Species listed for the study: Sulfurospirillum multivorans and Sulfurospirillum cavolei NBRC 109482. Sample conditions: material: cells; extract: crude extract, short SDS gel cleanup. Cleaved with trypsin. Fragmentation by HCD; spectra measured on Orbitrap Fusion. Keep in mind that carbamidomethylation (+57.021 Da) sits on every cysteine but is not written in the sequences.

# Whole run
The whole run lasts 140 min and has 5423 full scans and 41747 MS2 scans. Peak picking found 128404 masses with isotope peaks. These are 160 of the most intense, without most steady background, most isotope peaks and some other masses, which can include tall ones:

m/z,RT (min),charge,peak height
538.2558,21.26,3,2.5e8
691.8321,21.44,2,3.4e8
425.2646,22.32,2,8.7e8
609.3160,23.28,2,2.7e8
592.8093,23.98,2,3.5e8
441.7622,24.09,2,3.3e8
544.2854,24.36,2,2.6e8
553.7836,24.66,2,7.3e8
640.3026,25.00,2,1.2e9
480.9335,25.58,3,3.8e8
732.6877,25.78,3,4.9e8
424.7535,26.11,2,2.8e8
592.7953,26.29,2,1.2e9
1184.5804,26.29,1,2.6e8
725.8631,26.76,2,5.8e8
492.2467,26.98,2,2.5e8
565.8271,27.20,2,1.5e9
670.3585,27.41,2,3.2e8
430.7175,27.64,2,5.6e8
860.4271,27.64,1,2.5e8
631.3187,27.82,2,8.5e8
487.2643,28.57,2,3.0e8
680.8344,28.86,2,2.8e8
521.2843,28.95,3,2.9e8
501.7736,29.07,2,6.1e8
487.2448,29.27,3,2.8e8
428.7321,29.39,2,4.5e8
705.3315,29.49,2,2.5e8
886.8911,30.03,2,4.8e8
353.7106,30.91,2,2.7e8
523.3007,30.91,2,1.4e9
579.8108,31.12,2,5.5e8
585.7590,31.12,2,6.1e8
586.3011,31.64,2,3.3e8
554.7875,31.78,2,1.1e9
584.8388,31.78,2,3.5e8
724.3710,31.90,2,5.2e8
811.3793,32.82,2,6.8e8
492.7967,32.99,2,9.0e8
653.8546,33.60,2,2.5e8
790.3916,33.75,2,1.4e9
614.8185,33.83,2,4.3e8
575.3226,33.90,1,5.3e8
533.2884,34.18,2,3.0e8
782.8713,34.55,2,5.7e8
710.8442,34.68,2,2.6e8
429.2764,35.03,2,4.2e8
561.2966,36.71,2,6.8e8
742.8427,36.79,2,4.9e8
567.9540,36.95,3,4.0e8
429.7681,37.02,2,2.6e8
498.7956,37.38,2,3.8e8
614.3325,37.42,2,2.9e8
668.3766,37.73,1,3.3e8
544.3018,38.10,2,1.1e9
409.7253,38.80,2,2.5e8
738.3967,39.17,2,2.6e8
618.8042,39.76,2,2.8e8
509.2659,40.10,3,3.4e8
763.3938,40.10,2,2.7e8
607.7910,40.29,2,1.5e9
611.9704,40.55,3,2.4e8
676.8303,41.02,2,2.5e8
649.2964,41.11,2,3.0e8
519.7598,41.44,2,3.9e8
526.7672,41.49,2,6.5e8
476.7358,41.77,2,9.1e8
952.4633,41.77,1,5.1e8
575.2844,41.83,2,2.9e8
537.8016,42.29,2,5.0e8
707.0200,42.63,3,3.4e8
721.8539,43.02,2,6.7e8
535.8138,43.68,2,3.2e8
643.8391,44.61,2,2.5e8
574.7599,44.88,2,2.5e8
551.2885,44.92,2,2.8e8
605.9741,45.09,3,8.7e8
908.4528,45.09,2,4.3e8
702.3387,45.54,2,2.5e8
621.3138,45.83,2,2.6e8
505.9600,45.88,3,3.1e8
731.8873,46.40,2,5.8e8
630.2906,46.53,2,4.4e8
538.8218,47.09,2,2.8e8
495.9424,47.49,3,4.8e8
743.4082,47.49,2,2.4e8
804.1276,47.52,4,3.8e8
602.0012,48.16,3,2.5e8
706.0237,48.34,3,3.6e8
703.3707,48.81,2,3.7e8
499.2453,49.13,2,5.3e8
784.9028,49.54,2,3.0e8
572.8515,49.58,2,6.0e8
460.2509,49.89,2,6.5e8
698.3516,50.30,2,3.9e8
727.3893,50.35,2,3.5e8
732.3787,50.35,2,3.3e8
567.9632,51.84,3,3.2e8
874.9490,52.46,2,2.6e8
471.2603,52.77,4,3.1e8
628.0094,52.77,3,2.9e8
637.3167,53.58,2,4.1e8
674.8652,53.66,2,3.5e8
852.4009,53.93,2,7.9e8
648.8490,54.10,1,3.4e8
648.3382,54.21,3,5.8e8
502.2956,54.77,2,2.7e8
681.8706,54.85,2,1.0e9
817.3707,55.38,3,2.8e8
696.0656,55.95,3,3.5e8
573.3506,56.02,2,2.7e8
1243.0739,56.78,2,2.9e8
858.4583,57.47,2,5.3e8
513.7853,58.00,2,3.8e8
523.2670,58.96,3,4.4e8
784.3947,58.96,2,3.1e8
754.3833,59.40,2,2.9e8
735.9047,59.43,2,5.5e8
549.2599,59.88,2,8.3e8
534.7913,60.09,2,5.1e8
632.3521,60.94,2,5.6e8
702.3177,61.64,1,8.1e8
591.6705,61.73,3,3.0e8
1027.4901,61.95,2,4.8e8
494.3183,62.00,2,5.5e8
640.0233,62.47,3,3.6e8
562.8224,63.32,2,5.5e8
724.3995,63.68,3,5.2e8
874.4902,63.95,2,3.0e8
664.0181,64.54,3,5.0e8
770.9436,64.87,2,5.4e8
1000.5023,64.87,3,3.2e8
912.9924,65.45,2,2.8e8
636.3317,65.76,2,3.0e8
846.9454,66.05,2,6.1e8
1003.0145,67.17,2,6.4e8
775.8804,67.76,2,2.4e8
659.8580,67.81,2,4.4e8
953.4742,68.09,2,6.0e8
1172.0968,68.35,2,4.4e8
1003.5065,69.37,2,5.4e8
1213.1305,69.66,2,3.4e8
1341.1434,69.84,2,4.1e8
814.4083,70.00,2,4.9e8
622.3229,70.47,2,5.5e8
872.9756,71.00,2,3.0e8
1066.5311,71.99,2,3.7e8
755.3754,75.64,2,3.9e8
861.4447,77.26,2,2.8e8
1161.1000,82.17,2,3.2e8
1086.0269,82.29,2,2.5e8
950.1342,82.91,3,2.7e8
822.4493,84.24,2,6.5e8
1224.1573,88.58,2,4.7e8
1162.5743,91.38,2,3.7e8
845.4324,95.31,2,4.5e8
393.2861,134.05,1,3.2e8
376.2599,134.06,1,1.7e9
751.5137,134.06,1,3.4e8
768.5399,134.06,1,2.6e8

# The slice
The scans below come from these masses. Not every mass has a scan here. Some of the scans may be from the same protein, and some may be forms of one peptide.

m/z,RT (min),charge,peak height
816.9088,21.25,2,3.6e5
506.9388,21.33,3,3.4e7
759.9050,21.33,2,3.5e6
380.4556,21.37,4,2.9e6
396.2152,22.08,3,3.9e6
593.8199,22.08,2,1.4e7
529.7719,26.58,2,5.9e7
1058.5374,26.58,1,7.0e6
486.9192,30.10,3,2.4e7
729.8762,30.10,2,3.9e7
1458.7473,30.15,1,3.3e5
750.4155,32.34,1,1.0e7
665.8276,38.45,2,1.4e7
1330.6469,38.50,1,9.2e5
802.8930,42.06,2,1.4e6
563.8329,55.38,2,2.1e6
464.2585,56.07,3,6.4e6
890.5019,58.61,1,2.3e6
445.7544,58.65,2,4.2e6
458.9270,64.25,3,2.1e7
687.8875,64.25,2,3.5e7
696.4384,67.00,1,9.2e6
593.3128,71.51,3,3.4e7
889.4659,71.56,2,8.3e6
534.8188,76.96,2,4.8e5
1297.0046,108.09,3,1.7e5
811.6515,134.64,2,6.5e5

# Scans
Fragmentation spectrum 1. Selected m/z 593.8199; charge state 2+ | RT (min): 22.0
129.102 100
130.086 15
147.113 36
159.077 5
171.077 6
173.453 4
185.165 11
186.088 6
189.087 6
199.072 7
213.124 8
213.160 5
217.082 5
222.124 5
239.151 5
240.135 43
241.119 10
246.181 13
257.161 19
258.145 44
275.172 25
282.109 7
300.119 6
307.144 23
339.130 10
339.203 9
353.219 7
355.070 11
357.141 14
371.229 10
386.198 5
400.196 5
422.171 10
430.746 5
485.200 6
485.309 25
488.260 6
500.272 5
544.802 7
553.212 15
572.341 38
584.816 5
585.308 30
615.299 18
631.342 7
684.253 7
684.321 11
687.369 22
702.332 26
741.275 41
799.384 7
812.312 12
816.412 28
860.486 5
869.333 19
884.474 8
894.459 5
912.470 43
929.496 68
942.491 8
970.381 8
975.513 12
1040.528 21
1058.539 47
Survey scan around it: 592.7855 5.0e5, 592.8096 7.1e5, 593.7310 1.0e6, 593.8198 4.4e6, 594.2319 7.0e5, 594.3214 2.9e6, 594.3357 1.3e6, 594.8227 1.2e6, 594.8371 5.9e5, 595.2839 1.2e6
Ions assigned: 147.113 is y1+, 275.172 is y2+, 485.309 is y4+, 572.341 is y5+, 687.369 is y6+, 816.412 is y7+, 929.496 is y8+, 1058.539 is y9+, 258.145 is b2+, 371.229 is b3+, 500.272 is b4+, 615.299 is b5+, 702.332 is b6+, 799.384 is b7+, 400.196 is b7++, 912.470 is b8+, 1040.528 is b9+, 129.102 is y1-H2O+, 130.086 is y1-NH3+, 257.161 is y2-H2O+, 240.135 is b2-H2O+, 241.119 is b2-NH3+, 353.219 is b3-H2O+, 684.321 is b6-H2O+, 894.459 is b8-H2O+, 884.474 is a8+, 584.816 is parent-H2O++, 585.308 is parent-NH3++, 282.109 is internal-DSP-H2O, 300.119 is internal-DSP, 339.203 is internal-PIQ
ID: KELEDSPIQK (99%)
Source protein: SSU ribosomal protein S1p (SMUL_0798, A0AA86AJX6)

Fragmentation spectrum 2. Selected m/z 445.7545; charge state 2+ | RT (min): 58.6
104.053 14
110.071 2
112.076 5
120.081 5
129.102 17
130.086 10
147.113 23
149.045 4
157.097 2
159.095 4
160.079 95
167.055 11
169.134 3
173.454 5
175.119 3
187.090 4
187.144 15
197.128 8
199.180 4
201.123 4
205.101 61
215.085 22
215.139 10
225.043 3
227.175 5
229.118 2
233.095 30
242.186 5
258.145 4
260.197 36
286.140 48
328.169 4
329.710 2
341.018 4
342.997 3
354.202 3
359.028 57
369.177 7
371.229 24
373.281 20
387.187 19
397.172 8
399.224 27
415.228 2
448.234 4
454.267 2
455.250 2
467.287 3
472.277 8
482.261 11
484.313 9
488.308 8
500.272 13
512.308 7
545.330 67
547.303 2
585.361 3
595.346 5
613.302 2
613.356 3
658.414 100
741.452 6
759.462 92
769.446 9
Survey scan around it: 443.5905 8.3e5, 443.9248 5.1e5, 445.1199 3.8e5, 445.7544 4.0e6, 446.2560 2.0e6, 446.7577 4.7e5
Ions assigned: 147.113 is y1+, 260.197 is y2+, 373.281 is y3+, 488.308 is y4+, 545.330 is y5+, 658.414 is y6+, 329.710 is y6++, 759.462 is y7+, 233.095 is b2+, 129.102 is y1-H2O+, 130.086 is y1-NH3+, 242.186 is y2-H2O+, 741.452 is y7-H2O+, 371.229 is y7-H2O++, 215.085 is b2-H2O+, 328.169 is b3-H2O+, 613.302 is b6-H2O+, 205.101 is a2+, 187.144 is internal-TL-CO, 197.128 is internal-TL-H2O, 199.180 is internal-IL-CO, 201.123 is internal-DI-CO, 215.139 is internal-TL, 227.175 is internal-IL, 229.118 is internal-DI, 286.140 is internal-LGD, 387.187 is internal-TLGD, 399.224 is internal-LGDI, 104.053 is imm. M
ID: MTLGDILK (99%)
Source protein: SSU ribosomal protein S1p (SMUL_0798, A0AA86AJX6)

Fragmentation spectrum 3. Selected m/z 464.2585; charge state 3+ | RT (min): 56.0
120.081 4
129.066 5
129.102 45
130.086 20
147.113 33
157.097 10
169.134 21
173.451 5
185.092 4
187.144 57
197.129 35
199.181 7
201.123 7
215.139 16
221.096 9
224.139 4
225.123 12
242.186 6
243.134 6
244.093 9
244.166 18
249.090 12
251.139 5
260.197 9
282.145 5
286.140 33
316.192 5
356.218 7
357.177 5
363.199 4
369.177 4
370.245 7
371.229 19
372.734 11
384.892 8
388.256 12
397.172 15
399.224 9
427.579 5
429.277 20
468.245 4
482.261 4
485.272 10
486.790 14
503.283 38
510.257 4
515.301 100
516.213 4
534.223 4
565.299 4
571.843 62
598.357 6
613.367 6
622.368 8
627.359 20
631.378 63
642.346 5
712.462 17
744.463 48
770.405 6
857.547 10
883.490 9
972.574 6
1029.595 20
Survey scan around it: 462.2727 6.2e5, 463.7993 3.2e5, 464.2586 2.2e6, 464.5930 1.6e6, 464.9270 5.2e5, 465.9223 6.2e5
Ions assigned: 147.113 is y1+, 260.197 is y2+, 388.256 is y3+, 503.283 is y4+, 631.378 is y5+, 316.192 is y5++, 744.463 is y6+, 372.734 is y6++, 857.547 is y7+, 429.277 is y7++, 972.574 is y8+, 486.790 is y8++, 1029.595 is y9+, 515.301 is y9++, 571.843 is y10++, 622.368 is y11++, 249.090 is b2+, 534.223 is b5+, 129.102 is y1-H2O+, 130.086 is y1-NH3+, 242.186 is y2-H2O+, 370.245 is y3-H2O+, 371.229 is y3-NH3+, 485.272 is y4-H2O+, 613.367 is y5-H2O+, 185.092 is b2-CH4SO+, 516.213 is b5-H2O+, 221.096 is a2+, 187.144 is internal-TL-CO, 197.129 is internal-TL-H2O, 215.139 is internal-TL, 244.093 is internal-DQ, 286.140 is internal-LGD, 357.177 is internal-DQL, 399.224 is internal-LGDI
ID: M[Oxidation]TLGDILKDQLK (99%)
Source protein: SSU ribosomal protein S1p (SMUL_0798, A0AA86AJX6)

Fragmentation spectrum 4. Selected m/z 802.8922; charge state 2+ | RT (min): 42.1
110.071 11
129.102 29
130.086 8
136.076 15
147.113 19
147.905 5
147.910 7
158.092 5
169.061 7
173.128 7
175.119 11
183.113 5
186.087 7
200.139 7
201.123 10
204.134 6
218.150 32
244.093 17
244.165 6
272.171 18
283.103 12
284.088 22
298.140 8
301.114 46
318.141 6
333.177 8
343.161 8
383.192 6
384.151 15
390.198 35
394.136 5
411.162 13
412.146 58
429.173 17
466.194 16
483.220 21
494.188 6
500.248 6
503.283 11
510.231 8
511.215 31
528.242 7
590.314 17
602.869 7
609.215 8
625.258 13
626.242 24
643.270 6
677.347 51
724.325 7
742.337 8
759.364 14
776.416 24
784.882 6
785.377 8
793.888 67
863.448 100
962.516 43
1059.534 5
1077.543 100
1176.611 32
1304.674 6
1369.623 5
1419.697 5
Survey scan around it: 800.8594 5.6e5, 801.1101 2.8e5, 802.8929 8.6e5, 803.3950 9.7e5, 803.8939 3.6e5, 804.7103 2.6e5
Ions assigned: 147.113 is y1+, 218.150 is y2+, 333.177 is y3+, 390.198 is y4+, 503.283 is y5+, 590.314 is y6+, 677.347 is y7+, 776.416 is y8+, 863.448 is y9+, 962.516 is y10+, 1077.543 is y11+, 1176.611 is y12+, 1304.674 is y13+, 1419.697 is y14+, 186.087 is b2+, 301.114 is b3+, 429.173 is b4+, 528.242 is b5+, 643.270 is b6+, 742.337 is b7+, 129.102 is y1-H2O+, 130.086 is y1-NH3+, 200.139 is y2-H2O+, 201.123 is y2-NH3+, 1059.534 is y11-H2O+, 169.061 is b2-NH3+, 283.103 is b3-H2O+, 284.088 is b3-NH3+, 411.162 is b4-H2O+, 412.146 is b4-NH3+, 510.231 is b5-H2O+, 511.215 is b5-NH3+, 625.258 is b6-H2O+, 626.242 is b6-NH3+, 724.325 is b7-H2O+, 1369.623 is b14-H2O+, 158.092 is a2+, 500.248 is a5+, 793.888 is parent-H2O++, 244.093 is internal-DQ, 343.161 is internal-DQV
ID: QGDQVDVSVSSIGDAK (99%)
Source protein: Flagellar P-ring protein (flgI, A0AA86AMS7)

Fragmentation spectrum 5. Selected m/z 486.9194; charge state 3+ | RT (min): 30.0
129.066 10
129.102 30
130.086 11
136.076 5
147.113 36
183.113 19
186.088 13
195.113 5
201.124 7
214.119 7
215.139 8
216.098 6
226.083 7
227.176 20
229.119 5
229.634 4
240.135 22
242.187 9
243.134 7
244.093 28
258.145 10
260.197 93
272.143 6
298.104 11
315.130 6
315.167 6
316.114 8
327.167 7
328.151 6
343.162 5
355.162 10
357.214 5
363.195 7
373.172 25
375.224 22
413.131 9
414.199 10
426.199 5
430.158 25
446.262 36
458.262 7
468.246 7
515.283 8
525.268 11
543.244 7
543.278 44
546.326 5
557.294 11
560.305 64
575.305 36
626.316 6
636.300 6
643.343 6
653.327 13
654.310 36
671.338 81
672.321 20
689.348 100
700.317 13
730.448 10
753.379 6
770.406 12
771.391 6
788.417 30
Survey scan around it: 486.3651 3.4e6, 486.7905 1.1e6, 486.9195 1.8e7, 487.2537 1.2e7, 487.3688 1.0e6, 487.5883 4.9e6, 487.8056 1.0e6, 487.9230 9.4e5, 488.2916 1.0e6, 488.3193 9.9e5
Ions assigned: 147.113 is y1+, 260.197 is y2+, 375.224 is y3+, 446.262 is y4+, 575.305 is y5+, 689.348 is y6+, 788.417 is y7+, 258.145 is b2+, 373.172 is b3+, 543.278 is b5+, 272.143 is b5++, 671.338 is b6+, 770.406 is b7+, 129.102 is y1-H2O+, 130.086 is y1-NH3+, 242.187 is y2-H2O+, 357.214 is y3-H2O+, 557.294 is y5-H2O+, 672.321 is y6-NH3+, 771.391 is y7-NH3+, 240.135 is b2-H2O+, 355.162 is b3-H2O+, 468.246 is b4-H2O+, 525.268 is b5-H2O+, 653.327 is b6-H2O+, 654.310 is b6-NH3+, 327.167 is b6-H2O++, 753.379 is b7-NH3+, 515.283 is a5+, 643.343 is a6+, 186.088 is internal-GQ, 201.124 is internal-DL-CO, 214.119 is internal-VN, 216.098 is internal-NE-CO, 226.083 is internal-NE-H2O, 229.119 is internal-DL, 244.093 is internal-NE, 298.104 is internal-EAD-H2O, 315.130 is internal-NEA, 316.114 is internal-EAD, 343.162 is internal-VNE, 414.199 is internal-DLGQ, 430.158 is internal-NEAD
ID: KEDLGQVNEADLK (99%)
Source protein: SSU ribosomal protein S1p (SMUL_0798, A0AA86AJX6)

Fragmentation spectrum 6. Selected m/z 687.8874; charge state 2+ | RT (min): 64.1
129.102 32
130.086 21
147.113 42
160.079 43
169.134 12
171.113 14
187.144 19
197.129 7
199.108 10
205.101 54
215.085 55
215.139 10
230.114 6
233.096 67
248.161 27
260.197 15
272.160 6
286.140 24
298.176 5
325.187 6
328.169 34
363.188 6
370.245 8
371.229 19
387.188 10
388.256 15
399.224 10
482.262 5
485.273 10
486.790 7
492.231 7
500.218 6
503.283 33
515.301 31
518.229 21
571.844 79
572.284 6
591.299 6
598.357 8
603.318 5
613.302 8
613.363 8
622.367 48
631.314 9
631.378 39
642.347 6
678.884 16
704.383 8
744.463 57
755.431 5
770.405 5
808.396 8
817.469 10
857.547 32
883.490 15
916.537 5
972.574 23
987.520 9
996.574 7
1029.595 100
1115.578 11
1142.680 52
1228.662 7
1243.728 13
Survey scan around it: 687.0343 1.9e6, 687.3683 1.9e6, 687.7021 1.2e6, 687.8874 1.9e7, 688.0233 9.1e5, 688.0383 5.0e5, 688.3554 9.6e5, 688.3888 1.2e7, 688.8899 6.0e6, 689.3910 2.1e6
Relative to scan 3, the neutral mass is about 15.99 Da lighter. The peaks in common include scan 3's y6+, y7+, y8+, y8++, y9+, y9++, y10++ and y11++. Shifted by that mass: that scan's b2+ to 233.096, b5+ to 518.229.
Ions assigned: 147.113 is y1+, 260.197 is y2+, 388.256 is y3+, 503.283 is y4+, 631.378 is y5+, 744.463 is y6+, 857.547 is y7+, 972.574 is y8+, 486.790 is y8++, 1029.595 is y9+, 515.301 is y9++, 1142.680 is y10+, 571.844 is y10++, 1243.728 is y11+, 622.367 is y11++, 233.096 is b2+, 518.229 is b5+, 631.314 is b6+, 987.520 is b9+, 1115.578 is b10+, 1228.662 is b11+, 129.102 is y1-H2O+, 130.086 is y1-NH3+, 370.245 is y3-H2O+, 371.229 is y3-NH3+, 485.273 is y4-H2O+, 613.363 is y5-H2O+, 215.085 is b2-H2O+, 328.169 is b3-H2O+, 500.218 is b5-H2O+, 613.302 is b6-H2O+, 205.101 is a2+, 603.318 is a6+, 678.884 is parent-H2O++, 171.113 is internal-LG, 187.144 is internal-TL-CO, 197.129 is internal-TL-H2O, 215.139 is internal-TL, 272.160 is internal-TLG, 286.140 is internal-LGD, 387.188 is internal-TLGD, 399.224 is internal-LGDI
ID: MTLGDILKDQLK (99%)
Source protein: SSU ribosomal protein S1p (SMUL_0798, A0AA86AJX6)
Probable co-eluting peptide: TPVQTQFGFHVILVEDTK (3+, m/z 687.03): 199.108 is b2+, 248.161 is y2+, 298.176 is b3+, 363.188 is y3+, 492.231 is y4+, 591.299 is y5+, 704.383 is y6+, 817.469 is y7+, 916.537 is y8+

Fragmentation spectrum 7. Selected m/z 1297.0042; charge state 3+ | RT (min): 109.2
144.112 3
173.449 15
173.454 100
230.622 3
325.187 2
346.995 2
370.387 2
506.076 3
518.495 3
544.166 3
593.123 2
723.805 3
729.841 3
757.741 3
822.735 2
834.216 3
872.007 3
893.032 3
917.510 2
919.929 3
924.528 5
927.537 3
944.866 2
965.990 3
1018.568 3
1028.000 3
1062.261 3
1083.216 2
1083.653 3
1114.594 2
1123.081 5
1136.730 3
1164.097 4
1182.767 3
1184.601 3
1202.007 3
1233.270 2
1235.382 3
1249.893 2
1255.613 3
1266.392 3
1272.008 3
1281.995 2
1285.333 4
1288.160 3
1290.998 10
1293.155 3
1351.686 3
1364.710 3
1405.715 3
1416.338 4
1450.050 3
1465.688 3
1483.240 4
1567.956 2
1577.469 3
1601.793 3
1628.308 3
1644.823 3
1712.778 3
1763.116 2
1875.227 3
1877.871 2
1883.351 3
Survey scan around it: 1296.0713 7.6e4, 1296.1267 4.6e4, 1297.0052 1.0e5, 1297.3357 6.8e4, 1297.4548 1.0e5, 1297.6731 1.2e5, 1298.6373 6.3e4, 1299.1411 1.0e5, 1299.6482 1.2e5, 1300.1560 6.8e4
Ions assigned: nothing assigned
ID: not identified

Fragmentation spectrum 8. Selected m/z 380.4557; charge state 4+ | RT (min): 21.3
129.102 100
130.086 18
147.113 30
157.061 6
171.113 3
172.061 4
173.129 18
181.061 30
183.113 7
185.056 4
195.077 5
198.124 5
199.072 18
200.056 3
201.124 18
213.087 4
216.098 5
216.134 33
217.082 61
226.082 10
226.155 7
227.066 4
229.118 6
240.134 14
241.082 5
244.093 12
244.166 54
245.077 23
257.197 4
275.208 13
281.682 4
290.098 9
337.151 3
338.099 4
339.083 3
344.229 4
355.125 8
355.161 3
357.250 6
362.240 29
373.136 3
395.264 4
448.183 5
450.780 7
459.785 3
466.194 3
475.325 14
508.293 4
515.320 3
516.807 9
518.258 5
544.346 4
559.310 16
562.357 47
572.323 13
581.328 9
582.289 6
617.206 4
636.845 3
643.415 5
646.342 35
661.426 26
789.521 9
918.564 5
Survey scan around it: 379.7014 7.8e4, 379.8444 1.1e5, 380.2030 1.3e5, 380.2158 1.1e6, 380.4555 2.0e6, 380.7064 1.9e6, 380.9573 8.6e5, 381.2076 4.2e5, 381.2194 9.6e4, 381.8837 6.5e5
Ions assigned: 147.113 is y1+, 275.208 is y2+, 362.240 is y3+, 475.325 is y4+, 562.357 is y5+, 281.682 is y5++, 661.426 is y6+, 789.521 is y7+, 395.264 is y7++, 918.564 is y8+, 459.785 is y8++, 516.807 is y9++, 581.328 is y10++, 229.118 is b2+, 129.102 is y1-H2O+, 130.086 is y1-NH3+, 257.197 is y2-H2O+, 344.229 is y3-H2O+, 544.346 is y5-H2O+, 643.415 is y6-H2O+, 450.780 is y8-H2O++, 508.293 is y9-NH3++, 572.323 is y10-H2O++, 636.845 is y11-H2O++, 201.124 is a2+, 355.125 is internal-EEN-H2O, 373.136 is internal-EEN
ID: IDEENEKVSLSKK (99%)
Source protein: SSU ribosomal protein S1p (SMUL_0798, A0AA86AJX6)

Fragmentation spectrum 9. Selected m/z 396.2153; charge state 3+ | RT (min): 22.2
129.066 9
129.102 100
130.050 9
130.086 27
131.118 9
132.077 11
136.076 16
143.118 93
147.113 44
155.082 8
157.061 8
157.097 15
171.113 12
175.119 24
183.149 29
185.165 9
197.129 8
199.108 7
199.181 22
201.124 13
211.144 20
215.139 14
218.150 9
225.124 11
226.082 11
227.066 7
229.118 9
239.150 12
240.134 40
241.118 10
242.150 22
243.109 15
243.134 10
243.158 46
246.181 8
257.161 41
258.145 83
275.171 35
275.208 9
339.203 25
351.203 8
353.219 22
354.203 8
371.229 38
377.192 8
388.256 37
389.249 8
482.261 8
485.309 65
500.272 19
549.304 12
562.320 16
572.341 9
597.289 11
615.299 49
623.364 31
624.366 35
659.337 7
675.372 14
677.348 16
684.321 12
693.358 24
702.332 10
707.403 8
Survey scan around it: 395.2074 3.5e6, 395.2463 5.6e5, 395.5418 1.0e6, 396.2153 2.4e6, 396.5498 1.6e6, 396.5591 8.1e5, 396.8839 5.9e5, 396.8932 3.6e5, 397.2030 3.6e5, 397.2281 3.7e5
Same neutral mass as scan 1, in a different charge state and at about the same time. Recurring here: scan 1's b3+, b4+, b5+, b6+, y1+, y2+, y4+ and y5+.
Ions assigned: 147.113 is y1+, 275.171 is y2+, 388.256 is y3+, 485.309 is y4+, 243.158 is y4++, 572.341 is y5+, 258.145 is b2+, 371.229 is b3+, 500.272 is b4+, 615.299 is b5+, 702.332 is b6+, 129.102 is y1-H2O+, 130.086 is y1-NH3+, 257.161 is y2-H2O+, 240.134 is b2-H2O+, 241.118 is b2-NH3+, 353.219 is b3-H2O+, 354.203 is b3-NH3+, 482.261 is b4-H2O+, 597.289 is b5-H2O+, 684.321 is b6-H2O+, 183.149 is internal-PI-CO, 211.144 is internal-PI, 215.139 is internal-EL-CO, 225.124 is internal-EL-H2O, 242.150 is internal-IQ, 243.134 is internal-EL, 339.203 is internal-PIQ
ID: KELEDSPIQK (99%)
Source protein: SSU ribosomal protein S1p (SMUL_0798, A0AA86AJX6)

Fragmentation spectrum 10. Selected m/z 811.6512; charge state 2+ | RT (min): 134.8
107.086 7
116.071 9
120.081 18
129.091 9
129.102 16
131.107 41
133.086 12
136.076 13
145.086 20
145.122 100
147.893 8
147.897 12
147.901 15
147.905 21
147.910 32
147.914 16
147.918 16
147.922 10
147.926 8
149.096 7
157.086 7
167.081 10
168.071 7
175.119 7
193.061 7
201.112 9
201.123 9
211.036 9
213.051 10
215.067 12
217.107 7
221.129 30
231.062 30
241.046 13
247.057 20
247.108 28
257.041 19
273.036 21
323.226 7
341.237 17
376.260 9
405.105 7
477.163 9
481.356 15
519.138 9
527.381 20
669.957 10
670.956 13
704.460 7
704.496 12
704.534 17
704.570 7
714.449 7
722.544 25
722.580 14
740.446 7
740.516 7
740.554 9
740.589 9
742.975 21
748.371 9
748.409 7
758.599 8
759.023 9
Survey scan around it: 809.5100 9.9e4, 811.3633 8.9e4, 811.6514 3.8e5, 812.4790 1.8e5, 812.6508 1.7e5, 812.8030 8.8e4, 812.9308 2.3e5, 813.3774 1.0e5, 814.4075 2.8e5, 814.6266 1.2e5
Ions assigned: nothing assigned
ID: no confident match

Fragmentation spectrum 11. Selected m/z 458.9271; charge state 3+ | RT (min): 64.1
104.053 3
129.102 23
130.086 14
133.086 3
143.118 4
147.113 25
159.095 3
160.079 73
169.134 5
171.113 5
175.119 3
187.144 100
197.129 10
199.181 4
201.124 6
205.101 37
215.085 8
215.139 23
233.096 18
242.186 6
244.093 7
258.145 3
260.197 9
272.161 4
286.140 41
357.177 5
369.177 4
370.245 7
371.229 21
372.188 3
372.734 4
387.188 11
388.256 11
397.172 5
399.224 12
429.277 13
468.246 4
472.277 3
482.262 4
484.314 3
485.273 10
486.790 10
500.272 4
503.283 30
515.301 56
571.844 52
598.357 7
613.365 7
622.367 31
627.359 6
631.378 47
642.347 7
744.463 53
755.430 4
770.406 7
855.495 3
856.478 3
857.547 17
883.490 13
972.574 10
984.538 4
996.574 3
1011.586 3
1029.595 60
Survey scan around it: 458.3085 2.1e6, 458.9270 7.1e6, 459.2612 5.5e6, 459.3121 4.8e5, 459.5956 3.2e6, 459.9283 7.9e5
The same neutral mass as scan 6, at another charge and at about the same time. The peaks in common include scan 6's y6+, y7+, y8+, y8++, y9+, y9++, y10++ and y11++.
Ions assigned: 147.113 is y1+, 260.197 is y2+, 388.256 is y3+, 503.283 is y4+, 631.378 is y5+, 744.463 is y6+, 372.734 is y6++, 857.547 is y7+, 429.277 is y7++, 972.574 is y8+, 486.790 is y8++, 1029.595 is y9+, 515.301 is y9++, 571.844 is y10++, 622.367 is y11++, 233.096 is b2+, 129.102 is y1-H2O+, 130.086 is y1-NH3+, 242.186 is y2-H2O+, 370.245 is y3-H2O+, 371.229 is y3-NH3+, 485.273 is y4-H2O+, 613.365 is y5-H2O+, 1011.586 is y9-H2O+, 215.085 is b2-H2O+, 205.101 is a2+, 143.118 is internal-LG-CO, 171.113 is internal-LG, 187.144 is internal-TL-CO, 197.129 is internal-TL-H2O, 215.139 is internal-TL, 244.093 is internal-DQ, 272.161 is internal-TLG, 286.140 is internal-LGD, 357.177 is internal-DQL, 372.188 is internal-KDQ, 387.188 is internal-TLGD, 399.224 is internal-LGDI, 104.053 is imm. M
ID: MTLGDILKDQLK (99%)
Source protein: SSU ribosomal protein S1p (SMUL_0798, A0AA86AJX6)

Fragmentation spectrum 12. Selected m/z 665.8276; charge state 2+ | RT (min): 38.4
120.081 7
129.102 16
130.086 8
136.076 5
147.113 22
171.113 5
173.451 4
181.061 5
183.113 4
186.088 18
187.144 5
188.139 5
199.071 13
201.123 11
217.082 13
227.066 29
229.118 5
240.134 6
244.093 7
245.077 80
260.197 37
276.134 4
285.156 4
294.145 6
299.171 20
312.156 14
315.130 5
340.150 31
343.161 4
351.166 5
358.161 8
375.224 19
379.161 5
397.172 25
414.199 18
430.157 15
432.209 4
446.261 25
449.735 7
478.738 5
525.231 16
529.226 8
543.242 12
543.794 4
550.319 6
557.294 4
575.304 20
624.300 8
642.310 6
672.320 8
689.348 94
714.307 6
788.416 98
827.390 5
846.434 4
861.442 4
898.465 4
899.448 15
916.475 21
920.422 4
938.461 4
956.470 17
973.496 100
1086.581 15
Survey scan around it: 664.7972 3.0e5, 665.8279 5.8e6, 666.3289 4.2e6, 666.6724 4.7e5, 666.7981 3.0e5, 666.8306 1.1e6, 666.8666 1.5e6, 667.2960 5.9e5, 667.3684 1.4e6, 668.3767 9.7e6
Relative to scan 5, the neutral mass is about 128.10 Da lighter. Shared peaks include that scan's y1+, y2+, y3+, y4+, y5+, y6+ and y7+. Moved by the same mass: that scan's b3+ to 245.077 (b2+ here), b6+ to 543.242 (b5+ here), b7+ to 642.310 (b6+ here).
Ions assigned: 147.113 is y1+, 260.197 is y2+, 375.224 is y3+, 446.261 is y4+, 575.304 is y5+, 689.348 is y6+, 788.416 is y7+, 916.475 is y8+, 973.496 is y9+, 1086.581 is y10+, 543.794 is y10++, 245.077 is b2+, 358.161 is b3+, 543.242 is b5+, 642.310 is b6+, 129.102 is y1-H2O+, 130.086 is y1-NH3+, 557.294 is y5-H2O+, 672.320 is y6-NH3+, 898.465 is y8-H2O+, 899.448 is y8-NH3+, 449.735 is y8-H2O++, 956.470 is y9-NH3+, 478.738 is y9-NH3++, 227.066 is b2-H2O+, 340.150 is b3-H2O+, 397.172 is b4-H2O+, 525.231 is b5-H2O+, 624.300 is b6-H2O+, 217.082 is a2+, 171.113 is internal-LG, 186.088 is internal-GQ, 201.123 is internal-DL-CO, 229.118 is internal-DL, 244.093 is internal-NE, 285.156 is internal-GQV, 299.171 is internal-LGQ, 315.130 is internal-NEA, 343.161 is internal-VNE, 414.199 is internal-DLGQ, 430.157 is internal-NEAD
ID: EDLGQVNEADLK (99%)
Source protein: SSU ribosomal protein S1p (SMUL_0798, A0AA86AJX6)

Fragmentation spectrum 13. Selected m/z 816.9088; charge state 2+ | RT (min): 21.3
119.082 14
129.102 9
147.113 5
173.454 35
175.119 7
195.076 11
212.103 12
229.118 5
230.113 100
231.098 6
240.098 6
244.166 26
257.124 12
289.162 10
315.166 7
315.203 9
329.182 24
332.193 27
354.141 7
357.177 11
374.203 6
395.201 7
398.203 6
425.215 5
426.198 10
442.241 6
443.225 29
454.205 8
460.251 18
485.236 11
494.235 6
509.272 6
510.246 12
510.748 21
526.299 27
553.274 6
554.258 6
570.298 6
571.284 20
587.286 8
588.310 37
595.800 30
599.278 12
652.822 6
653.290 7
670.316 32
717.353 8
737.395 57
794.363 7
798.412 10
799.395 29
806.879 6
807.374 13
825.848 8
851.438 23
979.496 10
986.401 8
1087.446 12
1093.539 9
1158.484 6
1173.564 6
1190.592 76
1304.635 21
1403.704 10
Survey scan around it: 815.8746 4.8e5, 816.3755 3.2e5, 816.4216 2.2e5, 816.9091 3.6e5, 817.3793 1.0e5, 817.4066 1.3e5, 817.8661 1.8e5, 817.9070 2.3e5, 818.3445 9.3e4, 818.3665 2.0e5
Ions assigned: nothing assigned
ID: not identified

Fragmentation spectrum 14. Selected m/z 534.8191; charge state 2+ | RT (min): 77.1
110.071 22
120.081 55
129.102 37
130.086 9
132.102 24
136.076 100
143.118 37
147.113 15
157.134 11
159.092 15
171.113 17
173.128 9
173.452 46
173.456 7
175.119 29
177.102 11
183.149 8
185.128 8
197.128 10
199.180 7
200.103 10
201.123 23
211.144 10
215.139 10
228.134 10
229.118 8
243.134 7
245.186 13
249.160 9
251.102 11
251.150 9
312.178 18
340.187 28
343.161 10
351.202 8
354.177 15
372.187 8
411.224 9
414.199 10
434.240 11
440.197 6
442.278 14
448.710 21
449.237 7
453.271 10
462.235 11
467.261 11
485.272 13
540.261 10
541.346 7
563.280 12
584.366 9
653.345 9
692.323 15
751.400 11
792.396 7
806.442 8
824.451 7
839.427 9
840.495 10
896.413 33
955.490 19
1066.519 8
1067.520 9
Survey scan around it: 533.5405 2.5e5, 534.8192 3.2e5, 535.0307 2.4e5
Ions assigned: 132.102 is y1+, 245.186 is y2+, 584.366 is y5+, 200.103 is b3+, 485.272 is b6+, 824.451 is b9+, 467.261 is b6-H2O+, 806.442 is b9-H2O+
ID: AGAITAPLEII (90%)
Source protein: Flagellar P-ring protein (flgI, A0AA86AMS7)

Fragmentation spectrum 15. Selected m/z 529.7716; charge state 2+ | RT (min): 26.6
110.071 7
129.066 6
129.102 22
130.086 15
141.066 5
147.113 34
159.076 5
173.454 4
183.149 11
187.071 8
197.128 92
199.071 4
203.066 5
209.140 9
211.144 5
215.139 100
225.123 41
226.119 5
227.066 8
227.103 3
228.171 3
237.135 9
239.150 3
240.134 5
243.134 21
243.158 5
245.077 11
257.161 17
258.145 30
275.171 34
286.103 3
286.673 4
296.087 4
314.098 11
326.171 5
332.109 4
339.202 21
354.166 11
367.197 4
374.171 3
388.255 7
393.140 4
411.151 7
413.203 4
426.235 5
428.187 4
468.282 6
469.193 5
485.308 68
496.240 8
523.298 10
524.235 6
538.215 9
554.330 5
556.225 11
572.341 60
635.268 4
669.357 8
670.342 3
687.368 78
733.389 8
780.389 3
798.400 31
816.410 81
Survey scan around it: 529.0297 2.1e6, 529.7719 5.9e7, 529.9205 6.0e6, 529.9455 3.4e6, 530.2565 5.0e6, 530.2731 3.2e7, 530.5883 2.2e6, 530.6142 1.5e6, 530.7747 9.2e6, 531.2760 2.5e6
Relative to scan 9, the neutral mass is about 128.10 Da lighter. Shared peaks include that scan's y1+, y2+, y3+, y4+, y4++ and y5+. Moved by the same mass: scan 9's b3+ to 243.134 (b2+ here).
Ions assigned: 147.113 is y1+, 275.171 is y2+, 388.255 is y3+, 485.308 is y4+, 243.158 is y4++, 572.341 is y5+, 286.673 is y5++, 687.368 is y6+, 816.410 is y7+, 243.134 is b2+, 129.102 is y1-H2O+, 130.086 is y1-NH3+, 257.161 is y2-H2O+, 258.145 is y2-NH3+, 468.282 is y4-NH3+, 554.330 is y5-H2O+, 669.357 is y6-H2O+, 670.342 is y6-NH3+, 798.400 is y7-H2O+, 225.123 is b2-H2O+, 354.166 is b3-H2O+, 469.193 is b4-H2O+, 556.225 is b5-H2O+, 215.139 is a2+, 183.149 is internal-PI-CO, 203.066 is internal-DS, 211.144 is internal-PI, 227.066 is internal-ED-H2O, 245.077 is internal-ED, 314.098 is internal-EDS-H2O, 332.109 is internal-EDS, 339.202 is internal-PIQ, 413.203 is internal-DSPI, 426.235 is internal-SPIQ
ID: ELEDSPIQK (99%)
Source protein: SSU ribosomal protein S1p (SMUL_0798, A0AA86AJX6)

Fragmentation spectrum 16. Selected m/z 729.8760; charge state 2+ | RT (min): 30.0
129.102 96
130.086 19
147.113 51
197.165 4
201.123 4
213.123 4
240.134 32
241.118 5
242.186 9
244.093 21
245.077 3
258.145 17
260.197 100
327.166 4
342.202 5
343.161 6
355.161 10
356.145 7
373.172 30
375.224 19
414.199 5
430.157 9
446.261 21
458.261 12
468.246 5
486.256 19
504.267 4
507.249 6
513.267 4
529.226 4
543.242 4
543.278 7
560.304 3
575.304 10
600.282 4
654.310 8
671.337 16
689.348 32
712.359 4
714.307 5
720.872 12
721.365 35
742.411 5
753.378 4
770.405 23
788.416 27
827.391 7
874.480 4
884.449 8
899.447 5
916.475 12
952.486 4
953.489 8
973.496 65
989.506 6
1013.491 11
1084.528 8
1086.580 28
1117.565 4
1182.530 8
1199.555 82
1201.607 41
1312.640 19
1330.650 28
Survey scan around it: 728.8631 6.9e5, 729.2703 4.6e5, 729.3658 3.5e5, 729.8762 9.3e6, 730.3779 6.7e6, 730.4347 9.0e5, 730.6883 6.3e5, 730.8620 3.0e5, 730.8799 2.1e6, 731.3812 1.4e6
The same neutral mass as scan 5, at another charge and at about the same time. Shared peaks include scan 5's b7+, y1+, y2+, y3+, y4+, y5+, y6+ and y7+.
Ions assigned: 147.113 is y1+, 260.197 is y2+, 375.224 is y3+, 446.261 is y4+, 575.304 is y5+, 689.348 is y6+, 788.416 is y7+, 916.475 is y8+, 973.496 is y9+, 1086.580 is y10+, 1201.607 is y11+, 1330.650 is y12+, 258.145 is b2+, 373.172 is b3+, 486.256 is b4+, 543.278 is b5+, 671.337 is b6+, 770.405 is b7+, 884.449 is b8+, 1013.491 is b9+, 507.249 is b9++, 1084.528 is b10+, 1199.555 is b11+, 600.282 is b11++, 1312.640 is b12+, 129.102 is y1-H2O+, 130.086 is y1-NH3+, 242.186 is y2-H2O+, 899.447 is y8-NH3+, 240.134 is b2-H2O+, 241.118 is b2-NH3+, 355.161 is b3-H2O+, 356.145 is b3-NH3+, 468.246 is b4-H2O+, 654.310 is b6-NH3+, 327.166 is b6-H2O++, 753.378 is b7-NH3+, 1182.530 is b11-NH3+, 458.261 is a4+, 742.411 is a7+, 720.872 is parent-H2O++, 721.365 is parent-NH3++, 245.077 is internal-ED, 414.199 is internal-DLGQ, 430.157 is internal-NEAD
ID: KEDLGQVNEADLK (99%)
Source protein: SSU ribosomal protein S1p (SMUL_0798, A0AA86AJX6)
Probable co-eluting peptide: DQVQDGAYTVHVK (2+, m/z 730.36): 244.093 is b2+, 343.161 is b3+, 714.307 is b7+, 874.480 is y8+, 989.506 is y9+, 1117.565 is y10+

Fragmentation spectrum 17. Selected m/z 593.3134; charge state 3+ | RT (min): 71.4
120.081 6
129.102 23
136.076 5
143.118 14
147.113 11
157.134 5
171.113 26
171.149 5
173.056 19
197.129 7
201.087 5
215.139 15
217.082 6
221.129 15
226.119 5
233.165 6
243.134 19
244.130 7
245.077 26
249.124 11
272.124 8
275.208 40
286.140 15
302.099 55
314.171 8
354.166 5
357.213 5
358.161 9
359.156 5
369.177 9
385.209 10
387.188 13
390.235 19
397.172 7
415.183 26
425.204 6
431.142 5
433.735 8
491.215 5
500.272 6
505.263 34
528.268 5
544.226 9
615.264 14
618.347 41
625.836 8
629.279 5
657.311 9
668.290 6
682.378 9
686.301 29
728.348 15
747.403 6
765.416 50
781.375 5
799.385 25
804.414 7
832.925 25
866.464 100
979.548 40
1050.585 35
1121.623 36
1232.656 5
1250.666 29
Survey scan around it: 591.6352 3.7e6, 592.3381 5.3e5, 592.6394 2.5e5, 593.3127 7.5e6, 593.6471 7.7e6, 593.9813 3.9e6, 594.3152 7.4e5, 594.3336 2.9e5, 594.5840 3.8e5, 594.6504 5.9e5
Ions assigned: 147.113 is y1+, 275.208 is y2+, 390.235 is y3+, 505.263 is y4+, 618.347 is y5+, 765.416 is y6+, 866.464 is y7+, 433.735 is y7++, 979.548 is y8+, 1050.585 is y9+, 1121.623 is y10+, 1250.666 is y11+, 625.836 is y11++, 682.378 is y12++, 804.414 is y14++, 832.925 is y15++, 171.113 is b2+, 286.140 is b3+, 415.183 is b4+, 528.268 is b5+, 657.311 is b6+, 728.348 is b7+, 799.385 is b8+, 129.102 is y1-H2O+, 244.130 is y4-H2O++, 747.403 is y6-H2O+, 1232.656 is y11-H2O+, 397.172 is b4-H2O+, 781.375 is b8-H2O+, 143.118 is a2+, 387.188 is a4+, 500.272 is a5+, 173.056 is internal-GD, 197.129 is internal-IT-H2O, 201.087 is internal-EA, 215.139 is internal-IT, 217.082 is internal-DE-CO, 221.129 is internal-TF-CO, 243.134 is internal-EI, 245.077 is internal-DE, 249.124 is internal-TF, 272.124 is internal-EAA, 302.099 is internal-GDE, 314.171 is internal-IEA, 357.213 is internal-AAIT, 358.161 is internal-DEI, 359.156 is internal-DDK, 385.209 is internal-IEAA, 491.215 is internal-FIDD, 120.081 is imm. F
ID: IGDEIEAAITFIDDKK (99%)
Source protein: SSU ribosomal protein S1p (SMUL_0798, A0AA86AJX6)

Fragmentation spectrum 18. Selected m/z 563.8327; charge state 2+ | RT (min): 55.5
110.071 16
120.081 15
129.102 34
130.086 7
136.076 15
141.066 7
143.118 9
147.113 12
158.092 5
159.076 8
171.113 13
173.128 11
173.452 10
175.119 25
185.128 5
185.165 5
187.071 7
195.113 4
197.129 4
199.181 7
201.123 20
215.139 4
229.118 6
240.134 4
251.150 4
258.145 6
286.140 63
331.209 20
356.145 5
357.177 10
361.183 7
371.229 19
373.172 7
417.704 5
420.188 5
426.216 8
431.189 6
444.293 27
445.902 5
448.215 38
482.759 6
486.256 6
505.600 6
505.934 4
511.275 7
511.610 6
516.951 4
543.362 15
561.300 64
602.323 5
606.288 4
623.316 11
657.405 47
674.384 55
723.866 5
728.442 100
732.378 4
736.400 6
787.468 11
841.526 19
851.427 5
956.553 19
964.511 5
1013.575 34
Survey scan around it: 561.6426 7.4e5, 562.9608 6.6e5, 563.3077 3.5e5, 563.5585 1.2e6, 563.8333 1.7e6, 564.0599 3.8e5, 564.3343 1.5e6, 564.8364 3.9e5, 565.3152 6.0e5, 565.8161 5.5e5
Ions assigned: 175.119 is y1+, 331.209 is y3+, 444.293 is y4+, 543.362 is y5+, 657.405 is y6+, 728.442 is y7+, 841.526 is y8+, 956.553 is y9+, 1013.575 is y10+, 171.113 is b2+, 286.140 is b3+, 158.092 is y1-NH3+, 143.118 is a2+, 258.145 is a3+, 185.128 is internal-IA, 201.123 is internal-DI-CO, 229.118 is internal-DI, 357.177 is internal-GDIA
ID: LGDIANVIGVR (99%)
Source protein: Flagellar P-ring protein (flgI, A0AA86AMS7)
Probable co-eluting peptide: KEDIHIDLKENQLIISGER (4+, m/z 563.31): 361.183 is y3+, 373.172 is b3+, 448.215 is y4+, 486.256 is b4+, 561.300 is y5+, 623.316 is b5+, 674.384 is y6+, 736.400 is b6+, 787.468 is y7+, 851.427 is b7+, 964.511 is b8+

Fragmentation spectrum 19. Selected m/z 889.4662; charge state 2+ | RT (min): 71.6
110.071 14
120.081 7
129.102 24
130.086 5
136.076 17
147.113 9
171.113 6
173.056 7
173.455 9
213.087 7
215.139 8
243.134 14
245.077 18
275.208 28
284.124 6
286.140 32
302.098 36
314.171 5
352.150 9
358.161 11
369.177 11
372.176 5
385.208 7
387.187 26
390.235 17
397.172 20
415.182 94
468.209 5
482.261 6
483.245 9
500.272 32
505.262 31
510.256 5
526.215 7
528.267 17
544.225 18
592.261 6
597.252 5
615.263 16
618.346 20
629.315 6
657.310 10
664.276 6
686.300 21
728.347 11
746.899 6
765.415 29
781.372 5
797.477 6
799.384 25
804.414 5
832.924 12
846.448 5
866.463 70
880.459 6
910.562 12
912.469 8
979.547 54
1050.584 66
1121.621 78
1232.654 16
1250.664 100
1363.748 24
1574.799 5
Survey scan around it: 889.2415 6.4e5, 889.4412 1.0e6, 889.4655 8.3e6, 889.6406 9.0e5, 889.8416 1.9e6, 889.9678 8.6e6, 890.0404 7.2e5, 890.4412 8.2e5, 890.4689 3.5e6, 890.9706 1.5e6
The same neutral mass as scan 17, at another charge and at about the same time. Shared peaks include that scan's y6+, y7+, y8+, y9+, y10+, y11+, y14++ and y15++.
Ions assigned: 147.113 is y1+, 275.208 is y2+, 390.235 is y3+, 505.262 is y4+, 618.346 is y5+, 765.415 is y6+, 866.463 is y7+, 979.547 is y8+, 1050.584 is y9+, 1121.621 is y10+, 1250.664 is y11+, 1363.748 is y12+, 746.899 is y13++, 804.414 is y14++, 832.924 is y15++, 171.113 is b2+, 286.140 is b3+, 415.182 is b4+, 528.267 is b5+, 657.310 is b6+, 728.347 is b7+, 799.384 is b8+, 912.469 is b9+, 129.102 is y1-H2O+, 130.086 is y1-NH3+, 1232.654 is y11-H2O+, 397.172 is b4-H2O+, 510.256 is b5-H2O+, 781.372 is b8-H2O+, 387.187 is a4+, 500.272 is a5+, 629.315 is a6+, 880.459 is parent-H2O++, 173.056 is internal-GD, 215.139 is internal-IT, 243.134 is internal-EI, 245.077 is internal-DE, 302.098 is internal-GDE, 314.171 is internal-IEA, 358.161 is internal-DEI, 372.176 is internal-EIE, 385.208 is internal-IEAA, 120.081 is imm. F
ID: IGDEIEAAITFIDDKK (99%)
Source protein: SSU ribosomal protein S1p (SMUL_0798, A0AA86AJX6)

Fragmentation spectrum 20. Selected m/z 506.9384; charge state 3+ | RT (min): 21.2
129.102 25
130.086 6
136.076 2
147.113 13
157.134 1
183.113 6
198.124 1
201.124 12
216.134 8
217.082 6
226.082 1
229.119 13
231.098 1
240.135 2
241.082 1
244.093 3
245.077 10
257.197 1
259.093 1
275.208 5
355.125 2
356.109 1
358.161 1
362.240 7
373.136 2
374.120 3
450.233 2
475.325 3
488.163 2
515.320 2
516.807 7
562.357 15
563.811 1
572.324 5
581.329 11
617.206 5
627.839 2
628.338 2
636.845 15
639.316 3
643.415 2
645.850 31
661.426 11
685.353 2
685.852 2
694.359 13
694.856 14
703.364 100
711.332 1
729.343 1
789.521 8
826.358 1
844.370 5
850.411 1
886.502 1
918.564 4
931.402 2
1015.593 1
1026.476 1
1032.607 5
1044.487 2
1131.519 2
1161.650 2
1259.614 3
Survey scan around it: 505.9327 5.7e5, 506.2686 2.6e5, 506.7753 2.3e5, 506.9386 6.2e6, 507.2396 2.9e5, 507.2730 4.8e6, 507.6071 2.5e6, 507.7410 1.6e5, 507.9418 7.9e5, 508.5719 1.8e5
Same neutral mass as scan 8, in a different charge state and at about the same time. The peaks in common include that scan's y3+, y4+, y5+, y6+, y7+, y8+, y9++ and y10++.
Ions assigned: 147.113 is y1+, 275.208 is y2+, 362.240 is y3+, 475.325 is y4+, 562.357 is y5+, 661.426 is y6+, 789.521 is y7+, 918.564 is y8+, 1032.607 is y9+, 516.807 is y9++, 1161.650 is y10+, 581.329 is y10++, 645.850 is y11++, 703.364 is y12++, 229.119 is b2+, 358.161 is b3+, 1044.487 is b9+, 129.102 is y1-H2O+, 130.086 is y1-NH3+, 257.197 is y2-H2O+, 643.415 is y6-H2O+, 572.324 is y10-H2O++, 636.845 is y11-H2O++, 694.359 is y12-H2O++, 694.856 is y12-NH3++, 1026.476 is b9-H2O+, 201.124 is a2+, 198.124 is internal-SK-H2O, 216.134 is internal-SK, 217.082 is internal-DE-CO, 226.082 is internal-EN-H2O, 231.098 is internal-EE-CO, 241.082 is internal-EE-H2O, 244.093 is internal-EN, 245.077 is internal-DE, 259.093 is internal-EE, 355.125 is internal-EEN-H2O, 356.109 is internal-DEE-H2O, 373.136 is internal-EEN, 374.120 is internal-DEE, 488.163 is internal-DEEN
ID: IDEENEKVSLSKK (99%)
Source protein: SSU ribosomal protein S1p (SMUL_0798, A0AA86AJX6)

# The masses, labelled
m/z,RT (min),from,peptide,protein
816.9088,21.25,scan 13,no label,-
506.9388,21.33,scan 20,IDEENEKVSLSKK,SSU ribosomal protein S1p (A0AA86AJX6)
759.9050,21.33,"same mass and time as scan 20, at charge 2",IDEENEKVSLSKK,SSU ribosomal protein S1p (A0AA86AJX6)
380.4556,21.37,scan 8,IDEENEKVSLSKK,SSU ribosomal protein S1p (A0AA86AJX6)
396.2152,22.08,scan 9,KELEDSPIQK,SSU ribosomal protein S1p (A0AA86AJX6)
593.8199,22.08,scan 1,KELEDSPIQK,SSU ribosomal protein S1p (A0AA86AJX6)
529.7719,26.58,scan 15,ELEDSPIQK,SSU ribosomal protein S1p (A0AA86AJX6)
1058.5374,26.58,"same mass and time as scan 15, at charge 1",ELEDSPIQK,SSU ribosomal protein S1p (A0AA86AJX6)
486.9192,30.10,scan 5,KEDLGQVNEADLK,SSU ribosomal protein S1p (A0AA86AJX6)
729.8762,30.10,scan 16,KEDLGQVNEADLK,SSU ribosomal protein S1p (A0AA86AJX6)
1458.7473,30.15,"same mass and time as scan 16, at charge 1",KEDLGQVNEADLK,SSU ribosomal protein S1p (A0AA86AJX6)
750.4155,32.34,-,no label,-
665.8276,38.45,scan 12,EDLGQVNEADLK,SSU ribosomal protein S1p (A0AA86AJX6)
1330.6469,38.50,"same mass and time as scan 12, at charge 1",EDLGQVNEADLK,SSU ribosomal protein S1p (A0AA86AJX6)
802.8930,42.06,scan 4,QGDQVDVSVSSIGDAK,flgI
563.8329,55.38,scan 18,LGDIANVIGVR,flgI
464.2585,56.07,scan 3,M[Oxidation]TLGDILKDQLK,SSU ribosomal protein S1p (A0AA86AJX6)
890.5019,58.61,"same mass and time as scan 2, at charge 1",MTLGDILK,SSU ribosomal protein S1p (A0AA86AJX6)
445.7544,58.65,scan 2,MTLGDILK,SSU ribosomal protein S1p (A0AA86AJX6)
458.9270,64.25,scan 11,MTLGDILKDQLK,SSU ribosomal protein S1p (A0AA86AJX6)
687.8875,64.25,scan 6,MTLGDILKDQLK,SSU ribosomal protein S1p (A0AA86AJX6)
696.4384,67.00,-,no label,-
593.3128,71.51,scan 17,IGDEIEAAITFIDDKK,SSU ribosomal protein S1p (A0AA86AJX6)
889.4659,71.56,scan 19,IGDEIEAAITFIDDKK,SSU ribosomal protein S1p (A0AA86AJX6)
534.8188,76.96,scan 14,AGAITAPLEII,flgI
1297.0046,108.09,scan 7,no label,-
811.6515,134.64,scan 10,no label,-

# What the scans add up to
- Scans 1, 2, 3, 5, 6, 8, 9, 11, 12, 15, 16, 17, 19 and 20: 8 peptides of SSU ribosomal protein S1p (SMUL_0798, A0AA86AJX6). These scans cover residues 444-465, 502-530 and 558-569 of its 569 residues.
- Scans 4, 14 and 18: 3 peptides of Flagellar P-ring protein (flgI, A0AA86AMS7). These scans cover residues 22-32, 97-112 and 340-350 of its 350 residues.